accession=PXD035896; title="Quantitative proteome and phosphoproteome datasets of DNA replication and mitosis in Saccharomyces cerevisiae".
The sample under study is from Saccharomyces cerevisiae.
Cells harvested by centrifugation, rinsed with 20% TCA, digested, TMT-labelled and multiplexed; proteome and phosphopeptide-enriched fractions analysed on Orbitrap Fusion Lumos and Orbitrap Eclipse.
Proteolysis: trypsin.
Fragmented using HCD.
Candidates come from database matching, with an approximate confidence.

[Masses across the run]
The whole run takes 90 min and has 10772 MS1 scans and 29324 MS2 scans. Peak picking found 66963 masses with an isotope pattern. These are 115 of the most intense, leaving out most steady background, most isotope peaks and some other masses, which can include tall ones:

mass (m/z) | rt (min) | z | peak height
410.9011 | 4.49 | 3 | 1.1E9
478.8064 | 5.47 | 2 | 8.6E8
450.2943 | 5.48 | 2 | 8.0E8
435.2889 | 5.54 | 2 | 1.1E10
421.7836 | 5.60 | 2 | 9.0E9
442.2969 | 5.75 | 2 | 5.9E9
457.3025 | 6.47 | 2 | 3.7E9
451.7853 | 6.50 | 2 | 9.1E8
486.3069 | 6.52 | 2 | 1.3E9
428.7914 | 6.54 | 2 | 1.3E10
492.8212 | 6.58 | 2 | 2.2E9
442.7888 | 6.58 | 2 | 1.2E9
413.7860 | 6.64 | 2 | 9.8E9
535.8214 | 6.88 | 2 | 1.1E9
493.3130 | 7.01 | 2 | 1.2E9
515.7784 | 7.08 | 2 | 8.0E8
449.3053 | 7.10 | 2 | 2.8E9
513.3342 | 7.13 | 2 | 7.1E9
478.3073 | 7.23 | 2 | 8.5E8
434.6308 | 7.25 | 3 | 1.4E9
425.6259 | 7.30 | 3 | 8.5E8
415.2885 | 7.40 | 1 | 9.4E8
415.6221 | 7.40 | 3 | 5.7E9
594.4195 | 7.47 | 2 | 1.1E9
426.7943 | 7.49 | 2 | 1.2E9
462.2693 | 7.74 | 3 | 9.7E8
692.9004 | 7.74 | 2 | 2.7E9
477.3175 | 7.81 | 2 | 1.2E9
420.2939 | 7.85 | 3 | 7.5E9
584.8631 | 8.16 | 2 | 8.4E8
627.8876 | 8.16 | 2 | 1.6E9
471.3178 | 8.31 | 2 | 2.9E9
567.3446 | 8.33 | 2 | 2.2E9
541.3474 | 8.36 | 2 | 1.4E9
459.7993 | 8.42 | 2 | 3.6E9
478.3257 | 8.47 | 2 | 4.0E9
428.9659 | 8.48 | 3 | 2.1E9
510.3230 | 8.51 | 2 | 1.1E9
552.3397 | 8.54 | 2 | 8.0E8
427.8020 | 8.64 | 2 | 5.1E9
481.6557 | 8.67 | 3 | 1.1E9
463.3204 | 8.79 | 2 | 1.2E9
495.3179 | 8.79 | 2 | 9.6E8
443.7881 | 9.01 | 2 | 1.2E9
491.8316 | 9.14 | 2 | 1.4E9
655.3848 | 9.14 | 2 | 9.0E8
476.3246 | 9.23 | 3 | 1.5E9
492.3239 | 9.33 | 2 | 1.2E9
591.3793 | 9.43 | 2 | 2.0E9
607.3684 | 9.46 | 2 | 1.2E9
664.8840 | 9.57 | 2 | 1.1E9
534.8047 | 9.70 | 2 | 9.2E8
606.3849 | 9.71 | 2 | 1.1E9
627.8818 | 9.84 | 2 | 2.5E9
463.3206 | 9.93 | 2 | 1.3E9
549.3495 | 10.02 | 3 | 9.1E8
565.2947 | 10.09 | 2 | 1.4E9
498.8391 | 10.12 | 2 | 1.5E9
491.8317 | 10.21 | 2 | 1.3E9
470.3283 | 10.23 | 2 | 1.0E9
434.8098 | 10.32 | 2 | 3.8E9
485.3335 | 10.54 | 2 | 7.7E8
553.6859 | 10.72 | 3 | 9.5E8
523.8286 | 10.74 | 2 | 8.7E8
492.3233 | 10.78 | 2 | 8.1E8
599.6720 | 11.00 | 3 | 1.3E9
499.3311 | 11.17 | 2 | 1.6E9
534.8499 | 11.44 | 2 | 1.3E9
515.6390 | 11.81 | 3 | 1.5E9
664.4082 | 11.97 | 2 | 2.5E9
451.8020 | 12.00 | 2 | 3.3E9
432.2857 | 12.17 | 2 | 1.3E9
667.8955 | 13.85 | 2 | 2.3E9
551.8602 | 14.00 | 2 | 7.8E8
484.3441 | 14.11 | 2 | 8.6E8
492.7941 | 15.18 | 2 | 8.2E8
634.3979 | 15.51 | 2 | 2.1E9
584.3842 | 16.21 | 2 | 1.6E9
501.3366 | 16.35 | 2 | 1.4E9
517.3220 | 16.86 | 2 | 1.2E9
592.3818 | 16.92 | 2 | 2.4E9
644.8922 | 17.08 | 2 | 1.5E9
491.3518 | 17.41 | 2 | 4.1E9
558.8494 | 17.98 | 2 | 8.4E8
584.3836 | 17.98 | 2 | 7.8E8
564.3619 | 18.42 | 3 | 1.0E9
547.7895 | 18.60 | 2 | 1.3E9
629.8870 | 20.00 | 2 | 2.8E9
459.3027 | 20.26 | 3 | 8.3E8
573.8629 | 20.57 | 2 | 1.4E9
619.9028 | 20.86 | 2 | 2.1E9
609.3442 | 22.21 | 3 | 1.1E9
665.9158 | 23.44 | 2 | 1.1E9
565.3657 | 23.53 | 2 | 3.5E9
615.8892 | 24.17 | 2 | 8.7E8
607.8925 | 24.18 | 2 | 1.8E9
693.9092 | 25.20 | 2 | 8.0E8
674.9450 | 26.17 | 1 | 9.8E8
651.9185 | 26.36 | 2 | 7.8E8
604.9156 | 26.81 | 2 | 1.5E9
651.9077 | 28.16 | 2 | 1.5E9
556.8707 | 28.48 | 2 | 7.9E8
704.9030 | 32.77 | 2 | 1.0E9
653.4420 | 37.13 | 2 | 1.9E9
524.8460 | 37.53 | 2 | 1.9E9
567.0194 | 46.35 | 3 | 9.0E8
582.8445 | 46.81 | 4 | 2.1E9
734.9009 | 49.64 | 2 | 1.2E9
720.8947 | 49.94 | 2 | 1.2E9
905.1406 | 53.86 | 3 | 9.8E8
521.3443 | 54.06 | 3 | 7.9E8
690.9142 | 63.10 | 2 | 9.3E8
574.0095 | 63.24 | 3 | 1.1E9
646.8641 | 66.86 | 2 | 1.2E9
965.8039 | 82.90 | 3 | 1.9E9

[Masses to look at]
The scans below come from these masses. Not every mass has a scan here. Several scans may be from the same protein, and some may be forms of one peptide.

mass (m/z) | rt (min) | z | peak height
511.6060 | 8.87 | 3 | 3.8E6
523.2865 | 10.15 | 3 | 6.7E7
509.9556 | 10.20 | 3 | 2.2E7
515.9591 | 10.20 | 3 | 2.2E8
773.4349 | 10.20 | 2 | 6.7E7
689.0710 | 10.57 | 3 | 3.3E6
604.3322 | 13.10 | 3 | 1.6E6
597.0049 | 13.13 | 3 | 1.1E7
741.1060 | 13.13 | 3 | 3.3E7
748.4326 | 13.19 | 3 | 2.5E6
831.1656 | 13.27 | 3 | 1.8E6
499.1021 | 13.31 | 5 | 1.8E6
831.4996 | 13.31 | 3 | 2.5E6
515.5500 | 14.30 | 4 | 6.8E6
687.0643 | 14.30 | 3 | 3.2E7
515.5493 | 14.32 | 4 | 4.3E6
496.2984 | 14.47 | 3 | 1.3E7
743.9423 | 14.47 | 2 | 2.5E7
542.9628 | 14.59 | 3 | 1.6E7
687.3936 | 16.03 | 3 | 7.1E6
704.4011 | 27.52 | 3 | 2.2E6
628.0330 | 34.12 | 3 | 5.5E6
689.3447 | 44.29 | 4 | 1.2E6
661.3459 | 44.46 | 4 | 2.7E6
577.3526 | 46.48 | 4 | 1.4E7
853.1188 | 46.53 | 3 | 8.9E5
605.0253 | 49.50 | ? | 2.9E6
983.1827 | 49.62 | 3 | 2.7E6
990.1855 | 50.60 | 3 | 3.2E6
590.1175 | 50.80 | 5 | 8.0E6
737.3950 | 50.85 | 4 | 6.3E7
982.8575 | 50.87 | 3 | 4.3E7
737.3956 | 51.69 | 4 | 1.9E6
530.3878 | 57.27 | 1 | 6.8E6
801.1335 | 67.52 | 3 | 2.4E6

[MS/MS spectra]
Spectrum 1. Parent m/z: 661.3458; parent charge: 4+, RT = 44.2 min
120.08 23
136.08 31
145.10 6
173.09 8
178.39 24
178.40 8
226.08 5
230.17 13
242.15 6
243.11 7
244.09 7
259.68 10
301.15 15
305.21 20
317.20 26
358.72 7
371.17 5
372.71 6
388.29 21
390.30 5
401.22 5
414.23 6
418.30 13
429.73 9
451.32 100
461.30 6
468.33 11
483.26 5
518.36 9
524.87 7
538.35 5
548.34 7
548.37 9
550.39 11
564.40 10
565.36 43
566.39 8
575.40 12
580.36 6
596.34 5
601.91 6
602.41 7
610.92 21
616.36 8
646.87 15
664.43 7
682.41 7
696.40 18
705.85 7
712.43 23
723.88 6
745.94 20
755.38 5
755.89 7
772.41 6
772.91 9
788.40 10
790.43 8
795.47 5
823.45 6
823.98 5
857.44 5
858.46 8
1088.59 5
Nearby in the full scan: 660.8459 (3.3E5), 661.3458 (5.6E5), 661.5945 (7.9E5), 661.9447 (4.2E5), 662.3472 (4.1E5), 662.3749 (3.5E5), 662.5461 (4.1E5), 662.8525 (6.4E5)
Candidates: {"TAQLSLQDYLNQQANNQFNK[TMTpro]": 0.90}
From: Suppressor protein STM1 (STM1, P39015)
Matched peaks: 120.08 imm F, 136.08 imm Y, 145.10 a2, 173.09 b2, 301.15 b3, 305.21 tag ion, 371.17 internal NQQ, 414.23 b4, 451.32 y1, 483.26 b5-H2O, 548.34 y2-NH3, 565.36 y2, 596.34 b6-H2O, 712.43 y3, 857.44 b8

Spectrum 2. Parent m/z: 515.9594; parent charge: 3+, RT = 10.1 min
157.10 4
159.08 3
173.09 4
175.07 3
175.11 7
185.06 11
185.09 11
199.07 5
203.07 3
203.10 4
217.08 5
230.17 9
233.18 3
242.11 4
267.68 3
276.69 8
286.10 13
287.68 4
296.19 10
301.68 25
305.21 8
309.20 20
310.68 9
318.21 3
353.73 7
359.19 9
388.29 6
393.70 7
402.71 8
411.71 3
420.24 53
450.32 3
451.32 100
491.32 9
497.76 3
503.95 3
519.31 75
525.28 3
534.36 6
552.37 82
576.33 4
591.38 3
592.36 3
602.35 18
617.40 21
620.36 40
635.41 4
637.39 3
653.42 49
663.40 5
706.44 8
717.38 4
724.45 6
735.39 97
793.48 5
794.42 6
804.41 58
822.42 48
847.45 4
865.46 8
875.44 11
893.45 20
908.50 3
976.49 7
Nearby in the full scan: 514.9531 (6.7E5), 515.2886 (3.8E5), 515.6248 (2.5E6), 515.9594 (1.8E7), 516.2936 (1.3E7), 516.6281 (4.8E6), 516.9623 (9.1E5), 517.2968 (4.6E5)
Candidates: {"[TMTpro]-DVTDSATTK[TMTpro]": 0.99}
From: Suppressor protein STM1 (STM1, P39015)
Matched peaks: 159.08 internal SA, 173.09 internal AT, 175.07 internal DS-CO, 175.11 internal TT-CO, 185.06 internal DS-H2O, 185.09 internal TT-H2O, 199.07 internal TD-H2O, 203.07 internal DS, 203.10 internal TT, 217.08 internal TD, 267.68 y2-H2O 2+, 276.69 y2 2+, 305.21 tag ion, 318.21 y3-H2O 2+, 353.73 y4-H2O 2+, 420.24 b1, 451.32 y1, 491.32 a2, 519.31 b2, 534.36 y2-H2O, 552.37 y2, 592.36 a3, 602.35 b3-H2O, 620.36 b3, 635.41 y3-H2O, 653.42 y3, 706.44 y4-H2O, 717.38 b4-H2O, 724.45 y4, 735.39 b4, 793.48 y5-H2O, 794.42 a5, 804.41 b5-H2O, 822.42 b5, 865.46 a6, 875.44 b6-H2O, 893.45 b6, 908.50 y6-H2O, 976.49 b7-H2O

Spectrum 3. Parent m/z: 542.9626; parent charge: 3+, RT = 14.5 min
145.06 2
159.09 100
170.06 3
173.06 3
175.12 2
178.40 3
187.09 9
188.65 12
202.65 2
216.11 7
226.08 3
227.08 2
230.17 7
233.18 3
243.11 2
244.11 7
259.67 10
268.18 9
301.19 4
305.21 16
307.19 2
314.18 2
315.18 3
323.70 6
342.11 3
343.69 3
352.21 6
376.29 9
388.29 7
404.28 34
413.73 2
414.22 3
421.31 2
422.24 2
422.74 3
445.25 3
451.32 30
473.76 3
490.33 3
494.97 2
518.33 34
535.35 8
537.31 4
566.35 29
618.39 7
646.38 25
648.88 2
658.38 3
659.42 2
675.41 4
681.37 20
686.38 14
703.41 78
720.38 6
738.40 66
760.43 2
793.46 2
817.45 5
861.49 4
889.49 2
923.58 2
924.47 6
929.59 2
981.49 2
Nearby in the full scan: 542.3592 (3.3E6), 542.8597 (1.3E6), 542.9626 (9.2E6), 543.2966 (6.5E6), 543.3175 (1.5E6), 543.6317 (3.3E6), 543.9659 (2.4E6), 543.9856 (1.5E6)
Candidates: {"[TMTpro]-VNQGWGDDK[TMTpro]": 0.99}
From: Suppressor protein STM1 (STM1, P39015)
Matched peaks: 145.06 internal GD-CO, 159.09 imm W, 173.06 internal GD, 216.11 internal GW-CO, 243.11 internal NQ, 244.11 internal GW, 305.21 tag ion, 376.29 a1, 404.28 b1, 451.32 y1, 490.33 a2, 518.33 b2, 566.35 y2, 618.39 a3, 646.38 b3, 675.41 a4, 681.37 y3, 686.38 b4-NH3, 703.41 b4, 720.38 y4-H2O, 738.40 y4, 861.49 a5, 889.49 b5, 924.47 y5, 981.49 y6

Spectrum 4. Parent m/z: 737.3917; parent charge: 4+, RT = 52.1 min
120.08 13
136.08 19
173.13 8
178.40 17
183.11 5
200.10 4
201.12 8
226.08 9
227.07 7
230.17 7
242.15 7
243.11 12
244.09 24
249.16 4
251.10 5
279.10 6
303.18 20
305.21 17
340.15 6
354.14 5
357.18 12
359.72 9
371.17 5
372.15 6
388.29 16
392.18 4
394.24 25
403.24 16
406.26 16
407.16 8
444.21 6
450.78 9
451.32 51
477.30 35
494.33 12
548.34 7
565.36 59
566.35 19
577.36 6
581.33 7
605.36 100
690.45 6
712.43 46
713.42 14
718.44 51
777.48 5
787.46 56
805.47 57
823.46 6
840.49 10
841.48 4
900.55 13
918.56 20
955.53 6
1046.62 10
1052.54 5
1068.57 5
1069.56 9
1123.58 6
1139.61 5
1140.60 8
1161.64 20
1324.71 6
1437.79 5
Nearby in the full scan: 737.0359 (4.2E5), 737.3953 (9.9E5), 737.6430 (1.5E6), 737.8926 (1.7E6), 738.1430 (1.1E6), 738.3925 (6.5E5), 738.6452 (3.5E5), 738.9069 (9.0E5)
Relative to scan 1, the neutral mass is about 304.18 Da heavier. Shared peaks include that scan's y1, y2 and y3. Moved by the same mass: scan 1's b8 to 1161.64.
Candidates: {"[TMTpro]-TAQLSLQDYLNQQANNQFNK[TMTpro]": 0.99}
From: Suppressor protein STM1 (STM1, P39015)
Matched peaks: 120.08 imm F, 136.08 imm Y, 173.13 internal LS-CO, 183.11 internal LS-H2O, 200.10 internal AQ, 201.12 internal LS, 242.15 internal QL, 243.11 internal NQ, 244.09 internal QD, 251.10 internal DY-CO, 279.10 internal DY, 305.21 tag ion, 357.18 internal LQD, 371.17 internal NQQ, 392.18 internal DYL, 406.26 b1, 407.16 internal QDY, 444.21 internal SLQD, 451.32 y1, 477.30 b2, 548.34 y2-NH3, 565.36 y2, 577.36 a3, 605.36 b3, 690.45 a4, 712.43 y3, 718.44 b4, 777.48 a5, 787.46 b5-H2O, 805.47 b5, 823.46 y4-NH3, 840.49 y4, 900.55 b6-H2O, 918.56 b6, 1046.62 b7, 1068.57 y6, 1139.61 y7, 1161.64 b8, 1324.71 b9, 1437.79 b10

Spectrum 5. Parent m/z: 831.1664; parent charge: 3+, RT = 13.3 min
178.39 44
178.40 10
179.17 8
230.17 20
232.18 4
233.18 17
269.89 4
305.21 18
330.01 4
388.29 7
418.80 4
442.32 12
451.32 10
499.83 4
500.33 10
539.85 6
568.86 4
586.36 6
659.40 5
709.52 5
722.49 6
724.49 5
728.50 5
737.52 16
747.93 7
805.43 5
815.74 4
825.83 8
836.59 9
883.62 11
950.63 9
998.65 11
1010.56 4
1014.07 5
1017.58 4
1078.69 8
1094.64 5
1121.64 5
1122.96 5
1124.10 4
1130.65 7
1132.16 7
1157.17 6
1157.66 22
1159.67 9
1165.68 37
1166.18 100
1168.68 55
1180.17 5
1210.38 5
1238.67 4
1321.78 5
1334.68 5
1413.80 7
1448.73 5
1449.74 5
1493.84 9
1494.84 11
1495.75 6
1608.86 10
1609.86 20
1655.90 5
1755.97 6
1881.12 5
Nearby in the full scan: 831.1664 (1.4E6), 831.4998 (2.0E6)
Candidates: {"[TMTpro]-K[TMTpro]VNQGWGDDK[TMTpro]K[TMTpro]": 0.99}
From: Suppressor protein STM1 (STM1, P39015)
Matched peaks: 305.21 tag ion, 418.80 b2 2+, 442.32 y2 2+, 451.32 y1, 499.83 y3 2+, 539.85 b4 2+, 709.52 a1, 737.52 b1, 836.59 b2, 883.62 y2, 950.63 b3, 998.65 y3, 1078.69 b4, 1321.78 b6, 1413.80 y7, 1493.84 b8, 1494.84 b8 13C, 1608.86 b9, 1655.90 y9

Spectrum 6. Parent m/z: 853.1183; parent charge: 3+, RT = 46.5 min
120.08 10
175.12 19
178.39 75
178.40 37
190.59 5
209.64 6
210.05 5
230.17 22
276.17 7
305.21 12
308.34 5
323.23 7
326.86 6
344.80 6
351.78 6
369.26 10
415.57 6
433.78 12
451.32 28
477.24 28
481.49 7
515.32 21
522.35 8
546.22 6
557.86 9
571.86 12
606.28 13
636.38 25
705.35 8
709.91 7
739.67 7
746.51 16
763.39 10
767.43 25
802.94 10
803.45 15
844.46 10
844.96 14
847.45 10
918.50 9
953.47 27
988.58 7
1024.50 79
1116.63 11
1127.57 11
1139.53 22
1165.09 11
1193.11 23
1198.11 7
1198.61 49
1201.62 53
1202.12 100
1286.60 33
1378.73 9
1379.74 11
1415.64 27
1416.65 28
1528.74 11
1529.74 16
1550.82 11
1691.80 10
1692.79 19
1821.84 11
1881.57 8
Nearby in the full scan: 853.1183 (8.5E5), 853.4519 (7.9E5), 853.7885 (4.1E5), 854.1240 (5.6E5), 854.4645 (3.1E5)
Candidates: {"[TMTpro]-K[TMTpro]EYLEFDATFVESNTR": 0.99}
From: Suppressor protein STM1 (STM1, P39015)
Matched peaks: 120.08 imm F, 175.12 y1, 276.17 y2, 305.21 tag ion, 369.26 b1 2+, 433.78 b2 2+, 477.24 y4, 515.32 b3 2+, 571.86 b4 2+, 606.28 y5, 636.38 b5 2+, 705.35 y6, 709.91 b6 2+, 767.43 b7 2+, 802.94 b8 2+, 803.45 b8 2+ 13C, 844.46 b9-H2O 2+, 844.96 b9-NH3 2+, 847.45 p-NH3 3+, 918.50 b10-NH3 2+, 953.47 y8, 1024.50 y9, 1139.53 y10, 1286.60 y11, 1415.64 y12, 1416.65 y12 13C, 1528.74 y13, 1529.74 y13 13C, 1691.80 y14, 1692.79 y14 13C

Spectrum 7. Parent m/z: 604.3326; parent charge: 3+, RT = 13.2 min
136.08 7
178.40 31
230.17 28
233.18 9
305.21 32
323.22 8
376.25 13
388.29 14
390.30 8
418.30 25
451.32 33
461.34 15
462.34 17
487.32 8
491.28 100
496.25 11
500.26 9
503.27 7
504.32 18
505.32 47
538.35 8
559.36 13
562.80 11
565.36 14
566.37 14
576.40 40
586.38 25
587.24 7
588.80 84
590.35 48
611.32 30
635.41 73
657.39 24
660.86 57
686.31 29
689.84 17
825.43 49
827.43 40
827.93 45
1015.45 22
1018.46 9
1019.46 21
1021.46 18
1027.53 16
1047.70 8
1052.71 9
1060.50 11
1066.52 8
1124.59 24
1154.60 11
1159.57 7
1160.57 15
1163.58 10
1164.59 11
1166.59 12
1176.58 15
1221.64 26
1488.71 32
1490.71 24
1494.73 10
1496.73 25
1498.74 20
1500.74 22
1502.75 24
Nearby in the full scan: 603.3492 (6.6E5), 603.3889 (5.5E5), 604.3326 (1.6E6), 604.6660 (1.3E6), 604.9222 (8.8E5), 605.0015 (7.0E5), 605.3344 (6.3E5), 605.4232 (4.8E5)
Candidates: {"[TMTpro]-ADVPPPSADPSK[TMTpro] and a sodium ion in place of a proton (+21.982 Da), position not fixed by the fragments": 0.90}
From: Suppressor protein STM1 (STM1, P39015)
Matched peaks: 305.21 tag ion, 376.25 b1, 451.32 y1, 491.28 b2, 538.35 y2, 562.80 y8 2+, 587.24 internal PPPSAD[Cation:Na], 590.35 b3, 611.32 y9 2+, 635.41 y3, 660.86 y10 2+, 1027.53 y7, 1124.59 y8, 1176.58 b9, 1221.64 y9

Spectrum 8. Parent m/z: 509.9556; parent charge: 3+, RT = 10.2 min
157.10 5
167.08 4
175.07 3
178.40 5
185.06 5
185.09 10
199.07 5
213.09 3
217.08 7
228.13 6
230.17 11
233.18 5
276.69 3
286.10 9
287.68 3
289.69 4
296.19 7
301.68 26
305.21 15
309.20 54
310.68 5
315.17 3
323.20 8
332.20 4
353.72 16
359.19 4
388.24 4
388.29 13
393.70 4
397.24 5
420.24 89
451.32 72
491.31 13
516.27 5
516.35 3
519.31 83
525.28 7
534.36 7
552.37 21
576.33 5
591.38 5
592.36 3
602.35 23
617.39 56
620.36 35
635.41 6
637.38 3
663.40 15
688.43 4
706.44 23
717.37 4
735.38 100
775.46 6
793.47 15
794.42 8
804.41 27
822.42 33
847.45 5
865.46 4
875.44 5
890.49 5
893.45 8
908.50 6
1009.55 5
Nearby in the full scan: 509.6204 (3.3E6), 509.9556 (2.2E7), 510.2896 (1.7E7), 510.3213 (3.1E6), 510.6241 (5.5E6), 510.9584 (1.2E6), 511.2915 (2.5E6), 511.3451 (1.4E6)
Compared with scan 2, this peptide measures about 18.01 Da lighter. Shared peaks include that scan's b2, b3, b4, b5, b6, y1, y2 and y2 2+. Shifted by that mass: that scan's y3 to 635.41, y4 to 706.44.
Candidates: {"[TMTpro]-DVTDSAT[Dehydrated]TK[TMTpro]": 0.85, "[TMTpro]-DVTDSATT[Dehydrated]K[TMTpro]": 0.05}
Positional isomers that this scan does not fully resolve.
From: Suppressor protein STM1 (STM1, P39015)
Matched peaks (top candidate): 157.10 internal T[Dehydrated]T-CO, 167.08 internal T[Dehydrated]T-H2O, 185.09 internal T[Dehydrated]T, 199.07 internal TD-H2O, 217.08 internal TD, 276.69 y2 2+, 305.21 tag ion, 309.20 y3-H2O 2+, 353.72 y4 2+, 388.24 y5-H2O 2+, 397.24 y5 2+, 420.24 b1, 451.32 y1, 491.31 a2, 519.31 b2, 534.36 y2-H2O, 552.37 y2, 592.36 a3, 602.35 b3-H2O, 617.39 y3-H2O, 620.36 b3, 635.41 y3, 688.43 y4-H2O, 706.44 y4, 717.37 b4-H2O, 735.38 b4, 775.46 y5-H2O, 793.47 y5, 794.42 a5, 804.41 b5-H2O, 822.42 b5, 865.46 a6, 875.44 b6-H2O, 890.49 y6-H2O, 893.45 b6, 908.50 y6, 1009.55 y7

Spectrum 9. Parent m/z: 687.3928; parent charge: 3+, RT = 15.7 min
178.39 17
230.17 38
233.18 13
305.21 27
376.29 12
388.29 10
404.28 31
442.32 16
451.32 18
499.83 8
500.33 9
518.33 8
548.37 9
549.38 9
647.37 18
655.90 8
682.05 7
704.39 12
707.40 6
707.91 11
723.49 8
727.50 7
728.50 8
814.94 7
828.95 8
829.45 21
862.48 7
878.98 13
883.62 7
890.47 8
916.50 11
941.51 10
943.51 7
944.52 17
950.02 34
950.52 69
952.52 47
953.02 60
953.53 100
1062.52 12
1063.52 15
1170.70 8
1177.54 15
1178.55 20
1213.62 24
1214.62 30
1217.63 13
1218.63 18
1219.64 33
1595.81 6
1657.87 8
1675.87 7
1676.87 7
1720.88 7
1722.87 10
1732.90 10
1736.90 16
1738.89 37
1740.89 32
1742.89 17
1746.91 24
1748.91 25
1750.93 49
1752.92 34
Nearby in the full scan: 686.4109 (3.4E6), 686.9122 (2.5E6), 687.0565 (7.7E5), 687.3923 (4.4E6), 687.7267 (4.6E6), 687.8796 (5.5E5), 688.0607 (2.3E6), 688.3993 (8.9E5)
Relative to scan 5, the neutral mass is about 431.32 Da lighter. Shared peaks include scan 5's y1, y2, y2 2+ and y3 2+. Moved by the same mass: scan 5's b4 to 647.37 (b3 here), b6 to 890.47 (b5 here), b8 to 1062.52 (b7 here), b9 to 1177.54 (b8 here).
Candidates: {"[TMTpro]-VNQ[Deamidated]GWGDDK[TMTpro]K[TMTpro]": 0.95}
From: Suppressor protein STM1 (STM1, P39015)
Matched peaks: 305.21 tag ion, 376.29 a1, 404.28 b1, 442.32 y2 2+, 451.32 y1, 499.83 y3 2+, 500.33 y3 2+ 13C, 518.33 b2, 647.37 b3, 704.39 b4, 707.40 y7 2+, 828.95 y9 2+, 862.48 a5, 883.62 y2, 890.47 b5, 1062.52 b7, 1063.52 b7 13C, 1170.70 y5, 1177.54 b8, 1178.55 b8 13C

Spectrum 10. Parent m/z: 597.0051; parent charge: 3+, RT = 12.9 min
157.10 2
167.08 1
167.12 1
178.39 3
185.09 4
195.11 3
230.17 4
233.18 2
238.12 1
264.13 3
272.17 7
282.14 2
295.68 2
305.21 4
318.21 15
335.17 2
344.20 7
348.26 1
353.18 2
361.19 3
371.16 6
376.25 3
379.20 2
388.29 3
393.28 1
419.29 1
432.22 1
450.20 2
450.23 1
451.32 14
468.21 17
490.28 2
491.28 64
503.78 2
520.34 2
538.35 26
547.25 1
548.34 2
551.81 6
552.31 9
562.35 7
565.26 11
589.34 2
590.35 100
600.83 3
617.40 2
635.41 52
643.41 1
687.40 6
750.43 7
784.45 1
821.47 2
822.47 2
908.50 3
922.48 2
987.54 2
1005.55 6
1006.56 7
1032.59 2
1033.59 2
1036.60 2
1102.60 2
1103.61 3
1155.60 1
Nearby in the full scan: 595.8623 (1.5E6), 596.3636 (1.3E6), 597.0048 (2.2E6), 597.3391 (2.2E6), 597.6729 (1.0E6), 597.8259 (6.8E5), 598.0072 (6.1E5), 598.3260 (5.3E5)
Relative to scan 7, the neutral mass is about 21.98 Da lighter. Shared peaks include that scan's b1, b2, b3, y1, y2 and y3. Moved by the same mass, divided by the ion's charge: scan 7's y7 to 1005.55, y8 to 1102.60, y8 2+ to 551.81.
Candidates: {"[TMTpro]-ADVPPPSADPSK[TMTpro]": 0.99}
From: Suppressor protein STM1 (STM1, P39015)
Matched peaks: 157.10 internal PS-CO, 167.08 internal PS-H2O, 167.12 internal PP-CO, 185.09 internal PS, 195.11 internal PP, 264.13 internal PPS-H2O, 282.14 internal PPS, 305.21 tag ion, 318.21 y3 2+, 348.26 a1, 353.18 internal PPSA, 371.16 internal PSAD, 376.25 b1, 379.20 internal PPPS, 450.23 internal PPPSA, 451.32 y1, 468.21 internal PPSAD, 491.28 b2, 520.34 y2-H2O, 538.35 y2, 551.81 y8 2+, 562.35 a3, 565.26 internal PPPSAD, 590.35 b3, 617.40 y3-H2O, 635.41 y3, 687.40 b4, 750.43 y4, 784.45 b5, 821.47 y5, 908.50 y6, 987.54 y7-H2O, 1005.55 y7, 1006.56 y7 13C, 1102.60 y8

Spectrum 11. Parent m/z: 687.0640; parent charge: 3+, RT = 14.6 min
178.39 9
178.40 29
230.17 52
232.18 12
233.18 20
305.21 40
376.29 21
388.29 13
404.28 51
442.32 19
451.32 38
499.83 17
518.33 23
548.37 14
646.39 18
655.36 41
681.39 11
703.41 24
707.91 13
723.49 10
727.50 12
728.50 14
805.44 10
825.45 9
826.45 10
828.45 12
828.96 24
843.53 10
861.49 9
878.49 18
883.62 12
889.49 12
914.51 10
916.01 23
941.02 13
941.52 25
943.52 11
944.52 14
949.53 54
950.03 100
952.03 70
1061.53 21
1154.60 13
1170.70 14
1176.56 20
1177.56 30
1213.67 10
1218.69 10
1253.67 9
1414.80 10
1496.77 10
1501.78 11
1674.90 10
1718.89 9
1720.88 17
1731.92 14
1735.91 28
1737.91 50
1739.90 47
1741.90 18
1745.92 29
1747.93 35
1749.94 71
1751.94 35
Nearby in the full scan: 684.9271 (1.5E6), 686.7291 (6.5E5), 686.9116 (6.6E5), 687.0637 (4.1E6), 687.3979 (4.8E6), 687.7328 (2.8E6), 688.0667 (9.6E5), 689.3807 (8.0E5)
Against scan 9, the neutral mass is about 0.99 Da lighter. The peaks in common include that scan's b1, b2, y1, y2, y2 2+, y3 2+ and y5. Shifted by that mass: scan 9's b3 to 646.39, b4 to 703.41, b5 to 889.49, b7 to 1061.53, b8 to 1176.56.
Candidates: {"[TMTpro]-VNQGWGDDK[TMTpro]K[TMTpro]": 0.99}
From: Suppressor protein STM1 (STM1, P39015)
Matched peaks: 305.21 tag ion, 376.29 a1, 404.28 b1, 442.32 y2 2+, 451.32 y1, 499.83 y3 2+, 518.33 b2, 646.39 b3, 681.39 p-NH3 3+, 703.41 b4, 828.45 y9 2+, 828.96 y9 2+ 13C, 861.49 a5, 883.62 y2, 889.49 b5, 1061.53 b7, 1170.70 y5, 1176.56 b8

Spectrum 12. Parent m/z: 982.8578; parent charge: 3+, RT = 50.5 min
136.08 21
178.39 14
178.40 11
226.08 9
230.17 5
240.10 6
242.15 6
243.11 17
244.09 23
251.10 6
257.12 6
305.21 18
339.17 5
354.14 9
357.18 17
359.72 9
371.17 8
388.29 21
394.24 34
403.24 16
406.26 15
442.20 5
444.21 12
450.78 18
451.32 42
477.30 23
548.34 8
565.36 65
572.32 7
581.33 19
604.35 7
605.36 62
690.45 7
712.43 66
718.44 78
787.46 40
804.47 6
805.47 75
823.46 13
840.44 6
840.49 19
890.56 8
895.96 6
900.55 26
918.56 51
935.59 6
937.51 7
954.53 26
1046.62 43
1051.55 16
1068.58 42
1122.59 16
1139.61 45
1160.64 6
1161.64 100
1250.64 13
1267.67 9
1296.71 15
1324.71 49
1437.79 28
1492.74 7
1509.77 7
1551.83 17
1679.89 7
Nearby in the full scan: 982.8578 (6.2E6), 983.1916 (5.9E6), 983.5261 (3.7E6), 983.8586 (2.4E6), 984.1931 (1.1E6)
Same neutral mass as scan 4, at another charge, but 2 min earlier. The peaks in common include that scan's b9, b10, y1, y2, y3, y4, y6 and y7.
Candidates: {"[TMTpro]-TAQLSLQDYLNQQANNQFNK[TMTpro]": 0.99}
From: Suppressor protein STM1 (STM1, P39015)
Matched peaks: 136.08 imm Y, 242.15 internal QL, 243.11 internal NQ, 244.09 internal QD, 257.12 internal QQ, 305.21 tag ion, 357.18 internal LQD, 371.17 internal NQQ, 406.26 b1, 442.20 internal NQQA, 444.21 internal SLQD, 451.32 y1, 477.30 b2, 548.34 y2-NH3, 565.36 y2, 605.36 b3, 690.45 a4, 712.43 y3, 718.44 b4, 787.46 b5-H2O, 805.47 b5, 823.46 y4-NH3, 840.49 y4, 890.56 a6, 900.55 b6-H2O, 918.56 b6, 937.51 y5-NH3, 954.53 y5, 1046.62 b7, 1051.55 y6-NH3, 1068.58 y6, 1122.59 y7-NH3, 1139.61 y7, 1161.64 b8, 1250.64 y8-NH3, 1267.67 y8, 1296.71 a9, 1324.71 b9, 1437.79 b10, 1492.74 y10-NH3, 1509.77 y10, 1551.83 b11, 1679.89 b12

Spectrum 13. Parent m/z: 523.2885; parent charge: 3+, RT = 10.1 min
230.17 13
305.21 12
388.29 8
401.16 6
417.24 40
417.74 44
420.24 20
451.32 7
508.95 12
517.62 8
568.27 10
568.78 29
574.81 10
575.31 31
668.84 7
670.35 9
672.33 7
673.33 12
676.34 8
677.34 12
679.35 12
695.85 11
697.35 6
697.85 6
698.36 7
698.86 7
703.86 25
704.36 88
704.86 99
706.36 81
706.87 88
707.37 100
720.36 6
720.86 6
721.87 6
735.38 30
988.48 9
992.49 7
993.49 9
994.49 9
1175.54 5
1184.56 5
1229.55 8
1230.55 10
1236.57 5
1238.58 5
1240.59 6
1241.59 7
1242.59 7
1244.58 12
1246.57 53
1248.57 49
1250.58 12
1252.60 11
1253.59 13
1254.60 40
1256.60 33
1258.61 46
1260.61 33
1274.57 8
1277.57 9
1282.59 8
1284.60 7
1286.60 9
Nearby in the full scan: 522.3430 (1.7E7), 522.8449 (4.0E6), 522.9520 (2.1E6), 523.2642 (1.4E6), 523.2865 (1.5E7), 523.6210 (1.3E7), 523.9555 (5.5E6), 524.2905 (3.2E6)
Candidates: no peptide assigned

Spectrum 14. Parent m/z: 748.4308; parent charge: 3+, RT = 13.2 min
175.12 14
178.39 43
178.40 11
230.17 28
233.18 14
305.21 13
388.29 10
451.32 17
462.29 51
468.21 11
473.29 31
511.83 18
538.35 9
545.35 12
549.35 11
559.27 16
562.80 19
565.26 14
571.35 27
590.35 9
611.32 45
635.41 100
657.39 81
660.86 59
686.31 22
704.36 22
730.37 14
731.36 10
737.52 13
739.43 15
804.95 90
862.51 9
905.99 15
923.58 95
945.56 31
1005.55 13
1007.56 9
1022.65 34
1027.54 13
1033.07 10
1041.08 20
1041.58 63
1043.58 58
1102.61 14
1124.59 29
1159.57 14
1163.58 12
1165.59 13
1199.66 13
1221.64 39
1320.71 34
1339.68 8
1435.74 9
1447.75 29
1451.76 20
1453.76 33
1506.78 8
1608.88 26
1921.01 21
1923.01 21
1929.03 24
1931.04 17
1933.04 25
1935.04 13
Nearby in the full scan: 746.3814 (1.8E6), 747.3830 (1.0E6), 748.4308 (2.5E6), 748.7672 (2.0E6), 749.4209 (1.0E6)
Relative to scan 7, the neutral mass is about 432.29 Da heavier. Recurring here: scan 7's y2, y3, y7, y8, y8 2+, y9, y9 2+ and y10 2+. Shifted by that mass: scan 7's b2 to 923.58 (b3 here), b3 to 1022.65 (b4 here), b9 to 1608.88 (b10 here).
Candidates: {"[TMTpro]-K[TMTpro]ADVPPPSADPSK[TMTpro] and a sodium ion in place of a proton (+21.982 Da), position not fixed by the fragments": 0.90}
From: Suppressor protein STM1 (STM1, P39015)
Matched peaks: 305.21 tag ion, 451.32 y1, 462.29 b3 2+, 511.83 b4 2+, 538.35 y2, 562.80 y8 2+, 611.32 y9 2+, 635.41 y3, 660.86 y10 2+, 737.52 b1, 804.95 b10 2+, 923.58 b3, 1022.65 b4, 1027.54 y7, 1124.59 y8, 1221.64 y9, 1320.71 y10, 1435.74 y11, 1506.78 y12, 1608.88 b10

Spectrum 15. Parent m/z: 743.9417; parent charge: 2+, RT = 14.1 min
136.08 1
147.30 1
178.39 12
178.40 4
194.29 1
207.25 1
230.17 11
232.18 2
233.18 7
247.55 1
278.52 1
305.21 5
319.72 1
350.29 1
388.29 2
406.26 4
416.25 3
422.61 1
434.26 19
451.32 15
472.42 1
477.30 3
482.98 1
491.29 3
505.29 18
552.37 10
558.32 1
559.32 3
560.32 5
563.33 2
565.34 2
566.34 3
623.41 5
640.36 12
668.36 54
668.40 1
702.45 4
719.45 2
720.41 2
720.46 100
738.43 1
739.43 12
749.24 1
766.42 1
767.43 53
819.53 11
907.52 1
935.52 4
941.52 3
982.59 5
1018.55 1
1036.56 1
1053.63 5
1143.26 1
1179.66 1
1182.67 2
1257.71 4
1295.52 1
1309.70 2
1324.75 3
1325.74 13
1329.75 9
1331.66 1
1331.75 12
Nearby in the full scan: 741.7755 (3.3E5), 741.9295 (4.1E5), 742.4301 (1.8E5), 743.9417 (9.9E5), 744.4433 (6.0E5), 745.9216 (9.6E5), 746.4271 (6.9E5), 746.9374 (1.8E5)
Candidates: {"[TMTpro]-EAYVPATK[TMTpro]": 0.99}
From: Suppressor protein STM1 (STM1, P39015)
Matched peaks: 136.08 imm Y, 305.21 tag ion, 406.26 a1, 434.26 b1, 451.32 y1, 477.30 a2, 505.29 b2, 552.37 y2, 623.41 y3, 640.36 a3, 668.36 b3, 702.45 y4-H2O, 720.46 y4, 739.43 a4, 767.43 b4, 819.53 y5, 907.52 a6, 935.52 b6, 982.59 y6, 1018.55 b7-H2O, 1036.56 b7, 1053.63 y7

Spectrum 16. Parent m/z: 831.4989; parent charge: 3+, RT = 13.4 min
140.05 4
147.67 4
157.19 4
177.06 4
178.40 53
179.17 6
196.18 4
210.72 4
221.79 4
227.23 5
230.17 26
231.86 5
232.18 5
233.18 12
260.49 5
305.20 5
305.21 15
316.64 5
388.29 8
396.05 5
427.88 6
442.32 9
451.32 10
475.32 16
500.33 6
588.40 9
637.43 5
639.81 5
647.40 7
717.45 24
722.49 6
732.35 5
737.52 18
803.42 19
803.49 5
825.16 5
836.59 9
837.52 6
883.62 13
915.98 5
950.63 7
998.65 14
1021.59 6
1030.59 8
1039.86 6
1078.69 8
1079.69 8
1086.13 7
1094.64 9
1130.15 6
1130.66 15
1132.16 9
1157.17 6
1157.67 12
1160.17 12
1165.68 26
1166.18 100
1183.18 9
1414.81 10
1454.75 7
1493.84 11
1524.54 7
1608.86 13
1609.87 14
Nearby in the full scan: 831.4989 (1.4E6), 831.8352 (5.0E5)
Candidates: {"[TMTpro]-K[TMTpro]VNQGWGDDK[TMTpro]K[TMTpro] picked at isotope +1": 0.99}
From: Suppressor protein STM1 (STM1, P39015)
Matched peaks: 305.21 tag ion, 442.32 y2 2+, 451.32 y1, 737.52 b1, 825.16 p-H2O 3+, 836.59 b2, 883.62 y2, 950.63 b3, 998.65 y3, 1078.69 b4, 1079.69 b4 13C, 1493.84 b8, 1608.86 b9, 1609.87 b9 13C

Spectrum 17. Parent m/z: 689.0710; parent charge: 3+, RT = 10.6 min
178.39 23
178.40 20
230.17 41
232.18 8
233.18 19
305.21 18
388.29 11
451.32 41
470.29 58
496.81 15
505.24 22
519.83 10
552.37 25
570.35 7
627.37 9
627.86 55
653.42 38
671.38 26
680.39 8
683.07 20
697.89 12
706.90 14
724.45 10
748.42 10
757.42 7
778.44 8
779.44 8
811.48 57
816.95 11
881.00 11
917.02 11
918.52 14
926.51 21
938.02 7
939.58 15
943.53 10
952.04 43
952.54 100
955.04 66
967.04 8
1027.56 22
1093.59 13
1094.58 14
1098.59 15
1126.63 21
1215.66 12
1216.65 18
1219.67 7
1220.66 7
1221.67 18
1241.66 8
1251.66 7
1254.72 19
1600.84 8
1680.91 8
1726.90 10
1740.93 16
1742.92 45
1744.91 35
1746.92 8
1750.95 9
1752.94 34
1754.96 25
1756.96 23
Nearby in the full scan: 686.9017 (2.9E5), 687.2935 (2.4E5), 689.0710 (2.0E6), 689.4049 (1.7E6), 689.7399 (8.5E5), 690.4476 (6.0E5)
Compared with scan 2, the neutral mass is about 519.33 Da heavier. The peaks in common include that scan's y1, y2, y3 and y4. Shifted by that mass: scan 2's b1 to 939.58 (b3 here), b4 to 1254.72 (b6 here).
Candidates: {"[TMTpro]-SK[TMTpro]DVTDSATTK[TMTpro]": 0.99}
From: Suppressor protein STM1 (STM1, P39015)
Matched peaks: 305.21 tag ion, 451.32 y1, 470.29 b3 2+, 519.83 b4 2+, 552.37 y2, 570.35 b5 2+, 627.86 b6 2+, 653.42 y3, 671.38 b7 2+, 683.07 p-H2O 3+, 697.89 b8-H2O 2+, 706.90 b8 2+, 724.45 y4, 748.42 b9-H2O 2+, 757.42 b9 2+, 811.48 y5, 926.51 y6, 939.58 b3, 1027.56 y7, 1126.63 y8, 1241.66 y9, 1254.72 b6

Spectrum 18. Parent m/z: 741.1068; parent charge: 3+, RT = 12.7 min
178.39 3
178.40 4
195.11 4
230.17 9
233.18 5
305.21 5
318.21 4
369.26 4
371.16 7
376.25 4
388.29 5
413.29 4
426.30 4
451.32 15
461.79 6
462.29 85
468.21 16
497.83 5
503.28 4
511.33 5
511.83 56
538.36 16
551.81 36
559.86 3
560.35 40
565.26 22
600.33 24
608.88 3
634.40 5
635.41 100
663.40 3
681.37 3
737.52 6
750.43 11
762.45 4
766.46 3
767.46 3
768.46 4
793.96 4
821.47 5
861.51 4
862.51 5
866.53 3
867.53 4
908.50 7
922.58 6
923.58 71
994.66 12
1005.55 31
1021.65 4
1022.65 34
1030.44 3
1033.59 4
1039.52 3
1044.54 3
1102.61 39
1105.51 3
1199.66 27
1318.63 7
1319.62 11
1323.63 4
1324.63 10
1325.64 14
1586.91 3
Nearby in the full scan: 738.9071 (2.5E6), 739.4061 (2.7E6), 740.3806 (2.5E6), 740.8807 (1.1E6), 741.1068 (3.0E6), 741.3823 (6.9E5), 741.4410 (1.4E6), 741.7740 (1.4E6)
Relative to scan 14, this peptide measures about 21.97 Da lighter. The peaks in common include scan 14's b1, b3, b3 2+, b4, b4 2+, y1, y2 and y3. Shifted by that mass, divided by the ion's charge: that scan's b10 to 1586.91, b10 2+ to 793.96, y7 to 1005.55, y8 to 1102.61, y8 2+ to 551.81.
Candidates: {"[TMTpro]-K[TMTpro]ADVPPPSADPSK[TMTpro]": 0.99}
From: Suppressor protein STM1 (STM1, P39015)
Matched peaks: 195.11 internal PP, 305.21 tag ion, 318.21 y3 2+, 369.26 b1 2+, 371.16 internal PSAD, 451.32 y1, 462.29 b3 2+, 468.21 internal PPSAD, 503.28 y7 2+, 511.83 b4 2+, 538.36 y2, 551.81 y8 2+, 560.35 b5 2+, 565.26 internal PPPSAD, 600.33 y9 2+, 608.88 b6 2+, 635.41 y3, 737.52 b1, 750.43 y4, 793.96 b10 2+, 821.47 y5, 908.50 y6, 923.58 b3, 994.66 a4, 1005.55 y7, 1022.65 b4, 1102.61 y8, 1199.66 y9, 1586.91 b10

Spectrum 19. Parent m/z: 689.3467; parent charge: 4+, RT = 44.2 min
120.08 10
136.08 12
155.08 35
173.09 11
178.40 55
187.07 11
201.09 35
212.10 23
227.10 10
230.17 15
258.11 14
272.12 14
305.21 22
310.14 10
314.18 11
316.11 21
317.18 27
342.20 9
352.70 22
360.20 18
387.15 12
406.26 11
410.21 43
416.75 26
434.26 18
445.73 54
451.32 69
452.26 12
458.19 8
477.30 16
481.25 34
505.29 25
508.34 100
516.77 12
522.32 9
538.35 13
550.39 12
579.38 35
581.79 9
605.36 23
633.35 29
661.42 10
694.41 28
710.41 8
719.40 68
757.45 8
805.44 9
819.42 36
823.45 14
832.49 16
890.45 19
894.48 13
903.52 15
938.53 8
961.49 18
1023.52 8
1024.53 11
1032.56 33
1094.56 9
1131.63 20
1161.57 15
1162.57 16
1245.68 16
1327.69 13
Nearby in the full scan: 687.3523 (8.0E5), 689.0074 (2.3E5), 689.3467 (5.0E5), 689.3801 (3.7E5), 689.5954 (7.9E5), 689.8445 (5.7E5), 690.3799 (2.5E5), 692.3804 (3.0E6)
Candidates: {"[TMTpro]-EAQADAAAEIAEDAAEAEDAGK[TMTpro]": 0.99}
From: Suppressor protein STM1 (STM1, P39015)
Matched peaks: 258.11 internal ADA, 272.12 internal AAE, 305.21 tag ion, 316.11 internal AED, 387.15 internal AEDA, 406.26 a1, 434.26 b1, 451.32 y1, 477.30 a2, 505.29 b2, 508.34 y2, 579.38 y3, 605.36 a3, 633.35 b3, 694.41 y4, 805.44 y5-H2O, 819.42 b5, 823.45 y5, 890.45 b6, 894.48 y6, 961.49 b7, 1023.52 y7, 1094.56 y8, 1161.57 b9, 1162.57 b9 13C, 1327.69 b11-H2O

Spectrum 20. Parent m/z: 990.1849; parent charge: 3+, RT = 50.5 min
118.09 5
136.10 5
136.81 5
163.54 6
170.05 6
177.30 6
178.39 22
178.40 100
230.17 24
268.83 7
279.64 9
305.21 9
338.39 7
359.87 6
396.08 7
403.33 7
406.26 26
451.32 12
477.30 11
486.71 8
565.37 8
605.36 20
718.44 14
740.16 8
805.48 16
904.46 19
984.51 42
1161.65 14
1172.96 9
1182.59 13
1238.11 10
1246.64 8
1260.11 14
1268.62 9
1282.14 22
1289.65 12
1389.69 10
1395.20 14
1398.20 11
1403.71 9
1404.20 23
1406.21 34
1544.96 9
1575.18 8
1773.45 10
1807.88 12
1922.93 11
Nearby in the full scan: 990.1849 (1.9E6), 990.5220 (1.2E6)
Candidates: unidentified

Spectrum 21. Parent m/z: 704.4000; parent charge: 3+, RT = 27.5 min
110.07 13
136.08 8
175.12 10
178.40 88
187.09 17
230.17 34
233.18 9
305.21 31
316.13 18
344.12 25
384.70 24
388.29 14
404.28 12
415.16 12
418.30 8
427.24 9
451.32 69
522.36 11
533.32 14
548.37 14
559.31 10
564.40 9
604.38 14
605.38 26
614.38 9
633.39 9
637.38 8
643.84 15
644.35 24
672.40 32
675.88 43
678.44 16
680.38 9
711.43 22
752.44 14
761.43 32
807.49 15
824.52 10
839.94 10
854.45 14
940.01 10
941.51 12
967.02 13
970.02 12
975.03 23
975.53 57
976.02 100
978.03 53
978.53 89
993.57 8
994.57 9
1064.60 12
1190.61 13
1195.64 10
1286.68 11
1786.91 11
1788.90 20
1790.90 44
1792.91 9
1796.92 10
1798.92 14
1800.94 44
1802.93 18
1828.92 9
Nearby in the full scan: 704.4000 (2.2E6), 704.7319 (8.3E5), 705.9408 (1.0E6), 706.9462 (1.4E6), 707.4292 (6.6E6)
Candidates: {"[TMTpro]-VELDAERIETAEK[TMTpro]": 0.98}
From: Suppressor protein STM1 (STM1, P39015)
Matched peaks: 305.21 tag ion, 404.28 b1, 451.32 y1, 533.32 b2, 559.31 b7 2+, 633.39 y3-H2O, 675.88 y9 2+, 680.38 b9 2+, 752.44 y4, 761.43 b4, 854.45 y12 2+, 994.57 y6

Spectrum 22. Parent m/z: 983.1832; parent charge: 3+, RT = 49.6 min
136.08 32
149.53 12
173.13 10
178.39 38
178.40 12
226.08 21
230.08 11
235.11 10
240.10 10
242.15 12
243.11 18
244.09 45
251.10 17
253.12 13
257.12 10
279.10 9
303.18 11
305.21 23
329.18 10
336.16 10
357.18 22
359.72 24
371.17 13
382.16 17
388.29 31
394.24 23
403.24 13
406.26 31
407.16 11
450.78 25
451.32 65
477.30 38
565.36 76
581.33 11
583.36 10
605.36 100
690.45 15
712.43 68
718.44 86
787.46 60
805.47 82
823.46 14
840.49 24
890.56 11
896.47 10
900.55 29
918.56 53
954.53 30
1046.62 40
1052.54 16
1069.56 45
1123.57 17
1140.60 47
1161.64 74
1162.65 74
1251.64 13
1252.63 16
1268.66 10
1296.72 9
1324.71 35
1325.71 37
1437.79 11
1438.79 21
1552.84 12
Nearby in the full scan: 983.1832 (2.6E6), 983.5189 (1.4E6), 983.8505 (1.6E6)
Relative to scan 12, the neutral mass is about 0.98 Da heavier. Shared peaks include scan 12's b8, b9, b10, y1, y2, y3, y4 and y5. Shifted by that mass: that scan's y6 to 1069.56, y7 to 1140.60, y8 to 1268.66.
Candidates: {"[TMTpro]-TAQLSLQDYLNQQAN[Deamidated]NQFNK[TMTpro]": 0.85, "[TMTpro]-TAQLSLQDYLNQQANN[Deamidated]QFNK[TMTpro]": 0.10}
Positional isomers that this scan does not fully resolve.
From: Suppressor protein STM1 (STM1, P39015)
Matched peaks (top candidate): 136.08 imm Y, 230.08 internal N[Deamidated]N, 242.15 internal QL, 243.11 internal NQ, 244.09 internal QD, 251.10 internal DY-CO, 257.12 internal QQ, 279.10 internal DY, 305.21 tag ion, 329.18 internal QLS, 357.18 internal LQD, 371.17 internal NQQ, 406.26 b1, 407.16 internal QDY, 451.32 y1, 477.30 b2, 565.36 y2, 605.36 b3, 690.45 a4, 712.43 y3, 718.44 b4, 787.46 b5-H2O, 805.47 b5, 823.46 y4-NH3, 840.49 y4, 890.56 a6, 900.55 b6-H2O, 918.56 b6, 954.53 y5, 1046.62 b7, 1052.54 y6-NH3, 1069.56 y6, 1123.57 y7-NH3, 1140.60 y7, 1161.64 b8, 1162.65 b8 13C, 1251.64 y8-NH3, 1252.63 y8-NH3 13C, 1268.66 y8, 1296.72 a9, 1324.71 b9, 1325.71 b9 13C, 1437.79 b10

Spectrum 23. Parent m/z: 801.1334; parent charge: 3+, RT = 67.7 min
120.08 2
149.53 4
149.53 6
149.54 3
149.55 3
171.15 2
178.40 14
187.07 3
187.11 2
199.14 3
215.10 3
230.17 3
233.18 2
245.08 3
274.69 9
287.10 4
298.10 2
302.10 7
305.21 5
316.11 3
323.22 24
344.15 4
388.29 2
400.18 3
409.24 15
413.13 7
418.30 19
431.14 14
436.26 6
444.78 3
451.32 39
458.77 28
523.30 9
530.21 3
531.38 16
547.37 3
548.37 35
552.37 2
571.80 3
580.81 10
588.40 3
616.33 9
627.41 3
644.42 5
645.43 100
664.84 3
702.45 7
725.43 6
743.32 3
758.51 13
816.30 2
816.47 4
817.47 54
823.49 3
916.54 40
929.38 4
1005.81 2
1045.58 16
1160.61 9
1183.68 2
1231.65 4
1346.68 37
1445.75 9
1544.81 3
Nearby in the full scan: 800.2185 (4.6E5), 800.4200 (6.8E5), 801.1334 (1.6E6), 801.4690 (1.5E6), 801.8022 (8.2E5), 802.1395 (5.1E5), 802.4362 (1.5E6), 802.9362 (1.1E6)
Candidates: {"[TMTpro]-LLGNDVEDADVVVLPPK[TMTpro]": 0.99}
From: Suppressor protein STM1 (STM1, P39015)
Matched peaks: 171.15 internal VV-CO, 187.07 internal DA, 187.11 internal DV-CO, 199.14 internal VV, 215.10 internal DV, 245.08 internal ED, 274.69 y2 2+, 287.10 internal GND, 298.10 internal EDA-H2O, 302.10 internal DAD, 305.21 tag ion, 316.11 internal EDA, 323.22 y3 2+, 344.15 internal DVE, 400.18 internal LGND, 418.30 b1, 431.14 internal EDAD, 451.32 y1, 531.38 b2, 548.37 y2, 588.40 b3, 627.41 y3-H2O, 645.43 y3, 702.45 b4, 758.51 y4, 817.47 b5, 916.54 b6, 1045.58 b7, 1160.61 b8, 1231.65 b9, 1346.68 b10, 1445.75 b11, 1544.81 b12

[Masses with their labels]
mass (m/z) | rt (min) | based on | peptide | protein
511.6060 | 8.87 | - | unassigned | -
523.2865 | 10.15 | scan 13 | unassigned | -
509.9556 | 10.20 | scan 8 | [TMTpro]-DVTDSAT[Dehydrated]TK[TMTpro] (site uncertain) | STM1
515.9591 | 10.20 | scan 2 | [TMTpro]-DVTDSATTK[TMTpro] | STM1
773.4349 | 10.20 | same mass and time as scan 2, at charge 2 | [TMTpro]-DVTDSATTK[TMTpro] | STM1
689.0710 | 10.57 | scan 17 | [TMTpro]-SK[TMTpro]DVTDSATTK[TMTpro] | STM1
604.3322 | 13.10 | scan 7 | [TMTpro]-ADVPPPSADPSK[TMTpro] + a sodium ion in place of a proton (+21.982 Da) (site open) | STM1
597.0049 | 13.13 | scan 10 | [TMTpro]-ADVPPPSADPSK[TMTpro] | STM1
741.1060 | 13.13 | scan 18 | [TMTpro]-K[TMTpro]ADVPPPSADPSK[TMTpro] | STM1
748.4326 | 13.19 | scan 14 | [TMTpro]-K[TMTpro]ADVPPPSADPSK[TMTpro] + a sodium ion in place of a proton (+21.982 Da) (site open) | STM1
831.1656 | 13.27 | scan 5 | [TMTpro]-K[TMTpro]VNQGWGDDK[TMTpro]K[TMTpro] | STM1
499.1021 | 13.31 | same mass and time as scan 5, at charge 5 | [TMTpro]-K[TMTpro]VNQGWGDDK[TMTpro]K[TMTpro] | STM1
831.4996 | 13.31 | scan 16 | [TMTpro]-K[TMTpro]VNQGWGDDK[TMTpro]K[TMTpro] picked at isotope +1 | STM1
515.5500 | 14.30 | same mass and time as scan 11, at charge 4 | [TMTpro]-VNQGWGDDK[TMTpro]K[TMTpro] | STM1
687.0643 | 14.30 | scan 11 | [TMTpro]-VNQGWGDDK[TMTpro]K[TMTpro] | STM1
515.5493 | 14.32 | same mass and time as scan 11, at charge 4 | [TMTpro]-VNQGWGDDK[TMTpro]K[TMTpro] | STM1
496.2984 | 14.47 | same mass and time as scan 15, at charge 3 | [TMTpro]-EAYVPATK[TMTpro] | STM1
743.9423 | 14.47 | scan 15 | [TMTpro]-EAYVPATK[TMTpro] | STM1
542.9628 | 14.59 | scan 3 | [TMTpro]-VNQGWGDDK[TMTpro] | STM1
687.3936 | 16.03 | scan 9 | [TMTpro]-VNQ[Deamidated]GWGDDK[TMTpro]K[TMTpro] | STM1
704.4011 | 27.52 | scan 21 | [TMTpro]-VELDAERIETAEK[TMTpro] | STM1
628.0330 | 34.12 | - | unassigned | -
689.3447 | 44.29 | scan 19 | [TMTpro]-EAQADAAAEIAEDAAEAEDAGK[TMTpro] | STM1
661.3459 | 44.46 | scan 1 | TAQLSLQDYLNQQANNQFNK[TMTpro] | STM1
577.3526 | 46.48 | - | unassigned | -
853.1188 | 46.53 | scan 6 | [TMTpro]-K[TMTpro]EYLEFDATFVESNTR | STM1
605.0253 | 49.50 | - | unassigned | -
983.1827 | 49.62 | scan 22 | [TMTpro]-TAQLSLQDYLNQQAN[Deamidated]NQFNK[TMTpro] (site uncertain) | STM1
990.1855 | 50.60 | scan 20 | unassigned | -
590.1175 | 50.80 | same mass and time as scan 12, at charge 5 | [TMTpro]-TAQLSLQDYLNQQANNQFNK[TMTpro] | STM1
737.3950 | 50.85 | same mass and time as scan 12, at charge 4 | [TMTpro]-TAQLSLQDYLNQQANNQFNK[TMTpro] | STM1
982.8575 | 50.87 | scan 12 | [TMTpro]-TAQLSLQDYLNQQANNQFNK[TMTpro] | STM1
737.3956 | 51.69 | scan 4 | [TMTpro]-TAQLSLQDYLNQQANNQFNK[TMTpro] | STM1
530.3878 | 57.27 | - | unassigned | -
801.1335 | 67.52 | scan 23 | [TMTpro]-LLGNDVEDADVVVLPPK[TMTpro] | STM1

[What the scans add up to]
- Scans 1, 2, 3, 4, 5, 6, 7, 8, 9, 10, 11, 12, 14, 15, 16, 17, 18, 19, 21, 22 and 23: 13 peptides of Suppressor protein STM1 (STM1, P39015). These scans cover residues 7-23, 34-46, 73-83, 105-115, 122-143, 146-165, 172-192 and 204-219 of its 273 residues.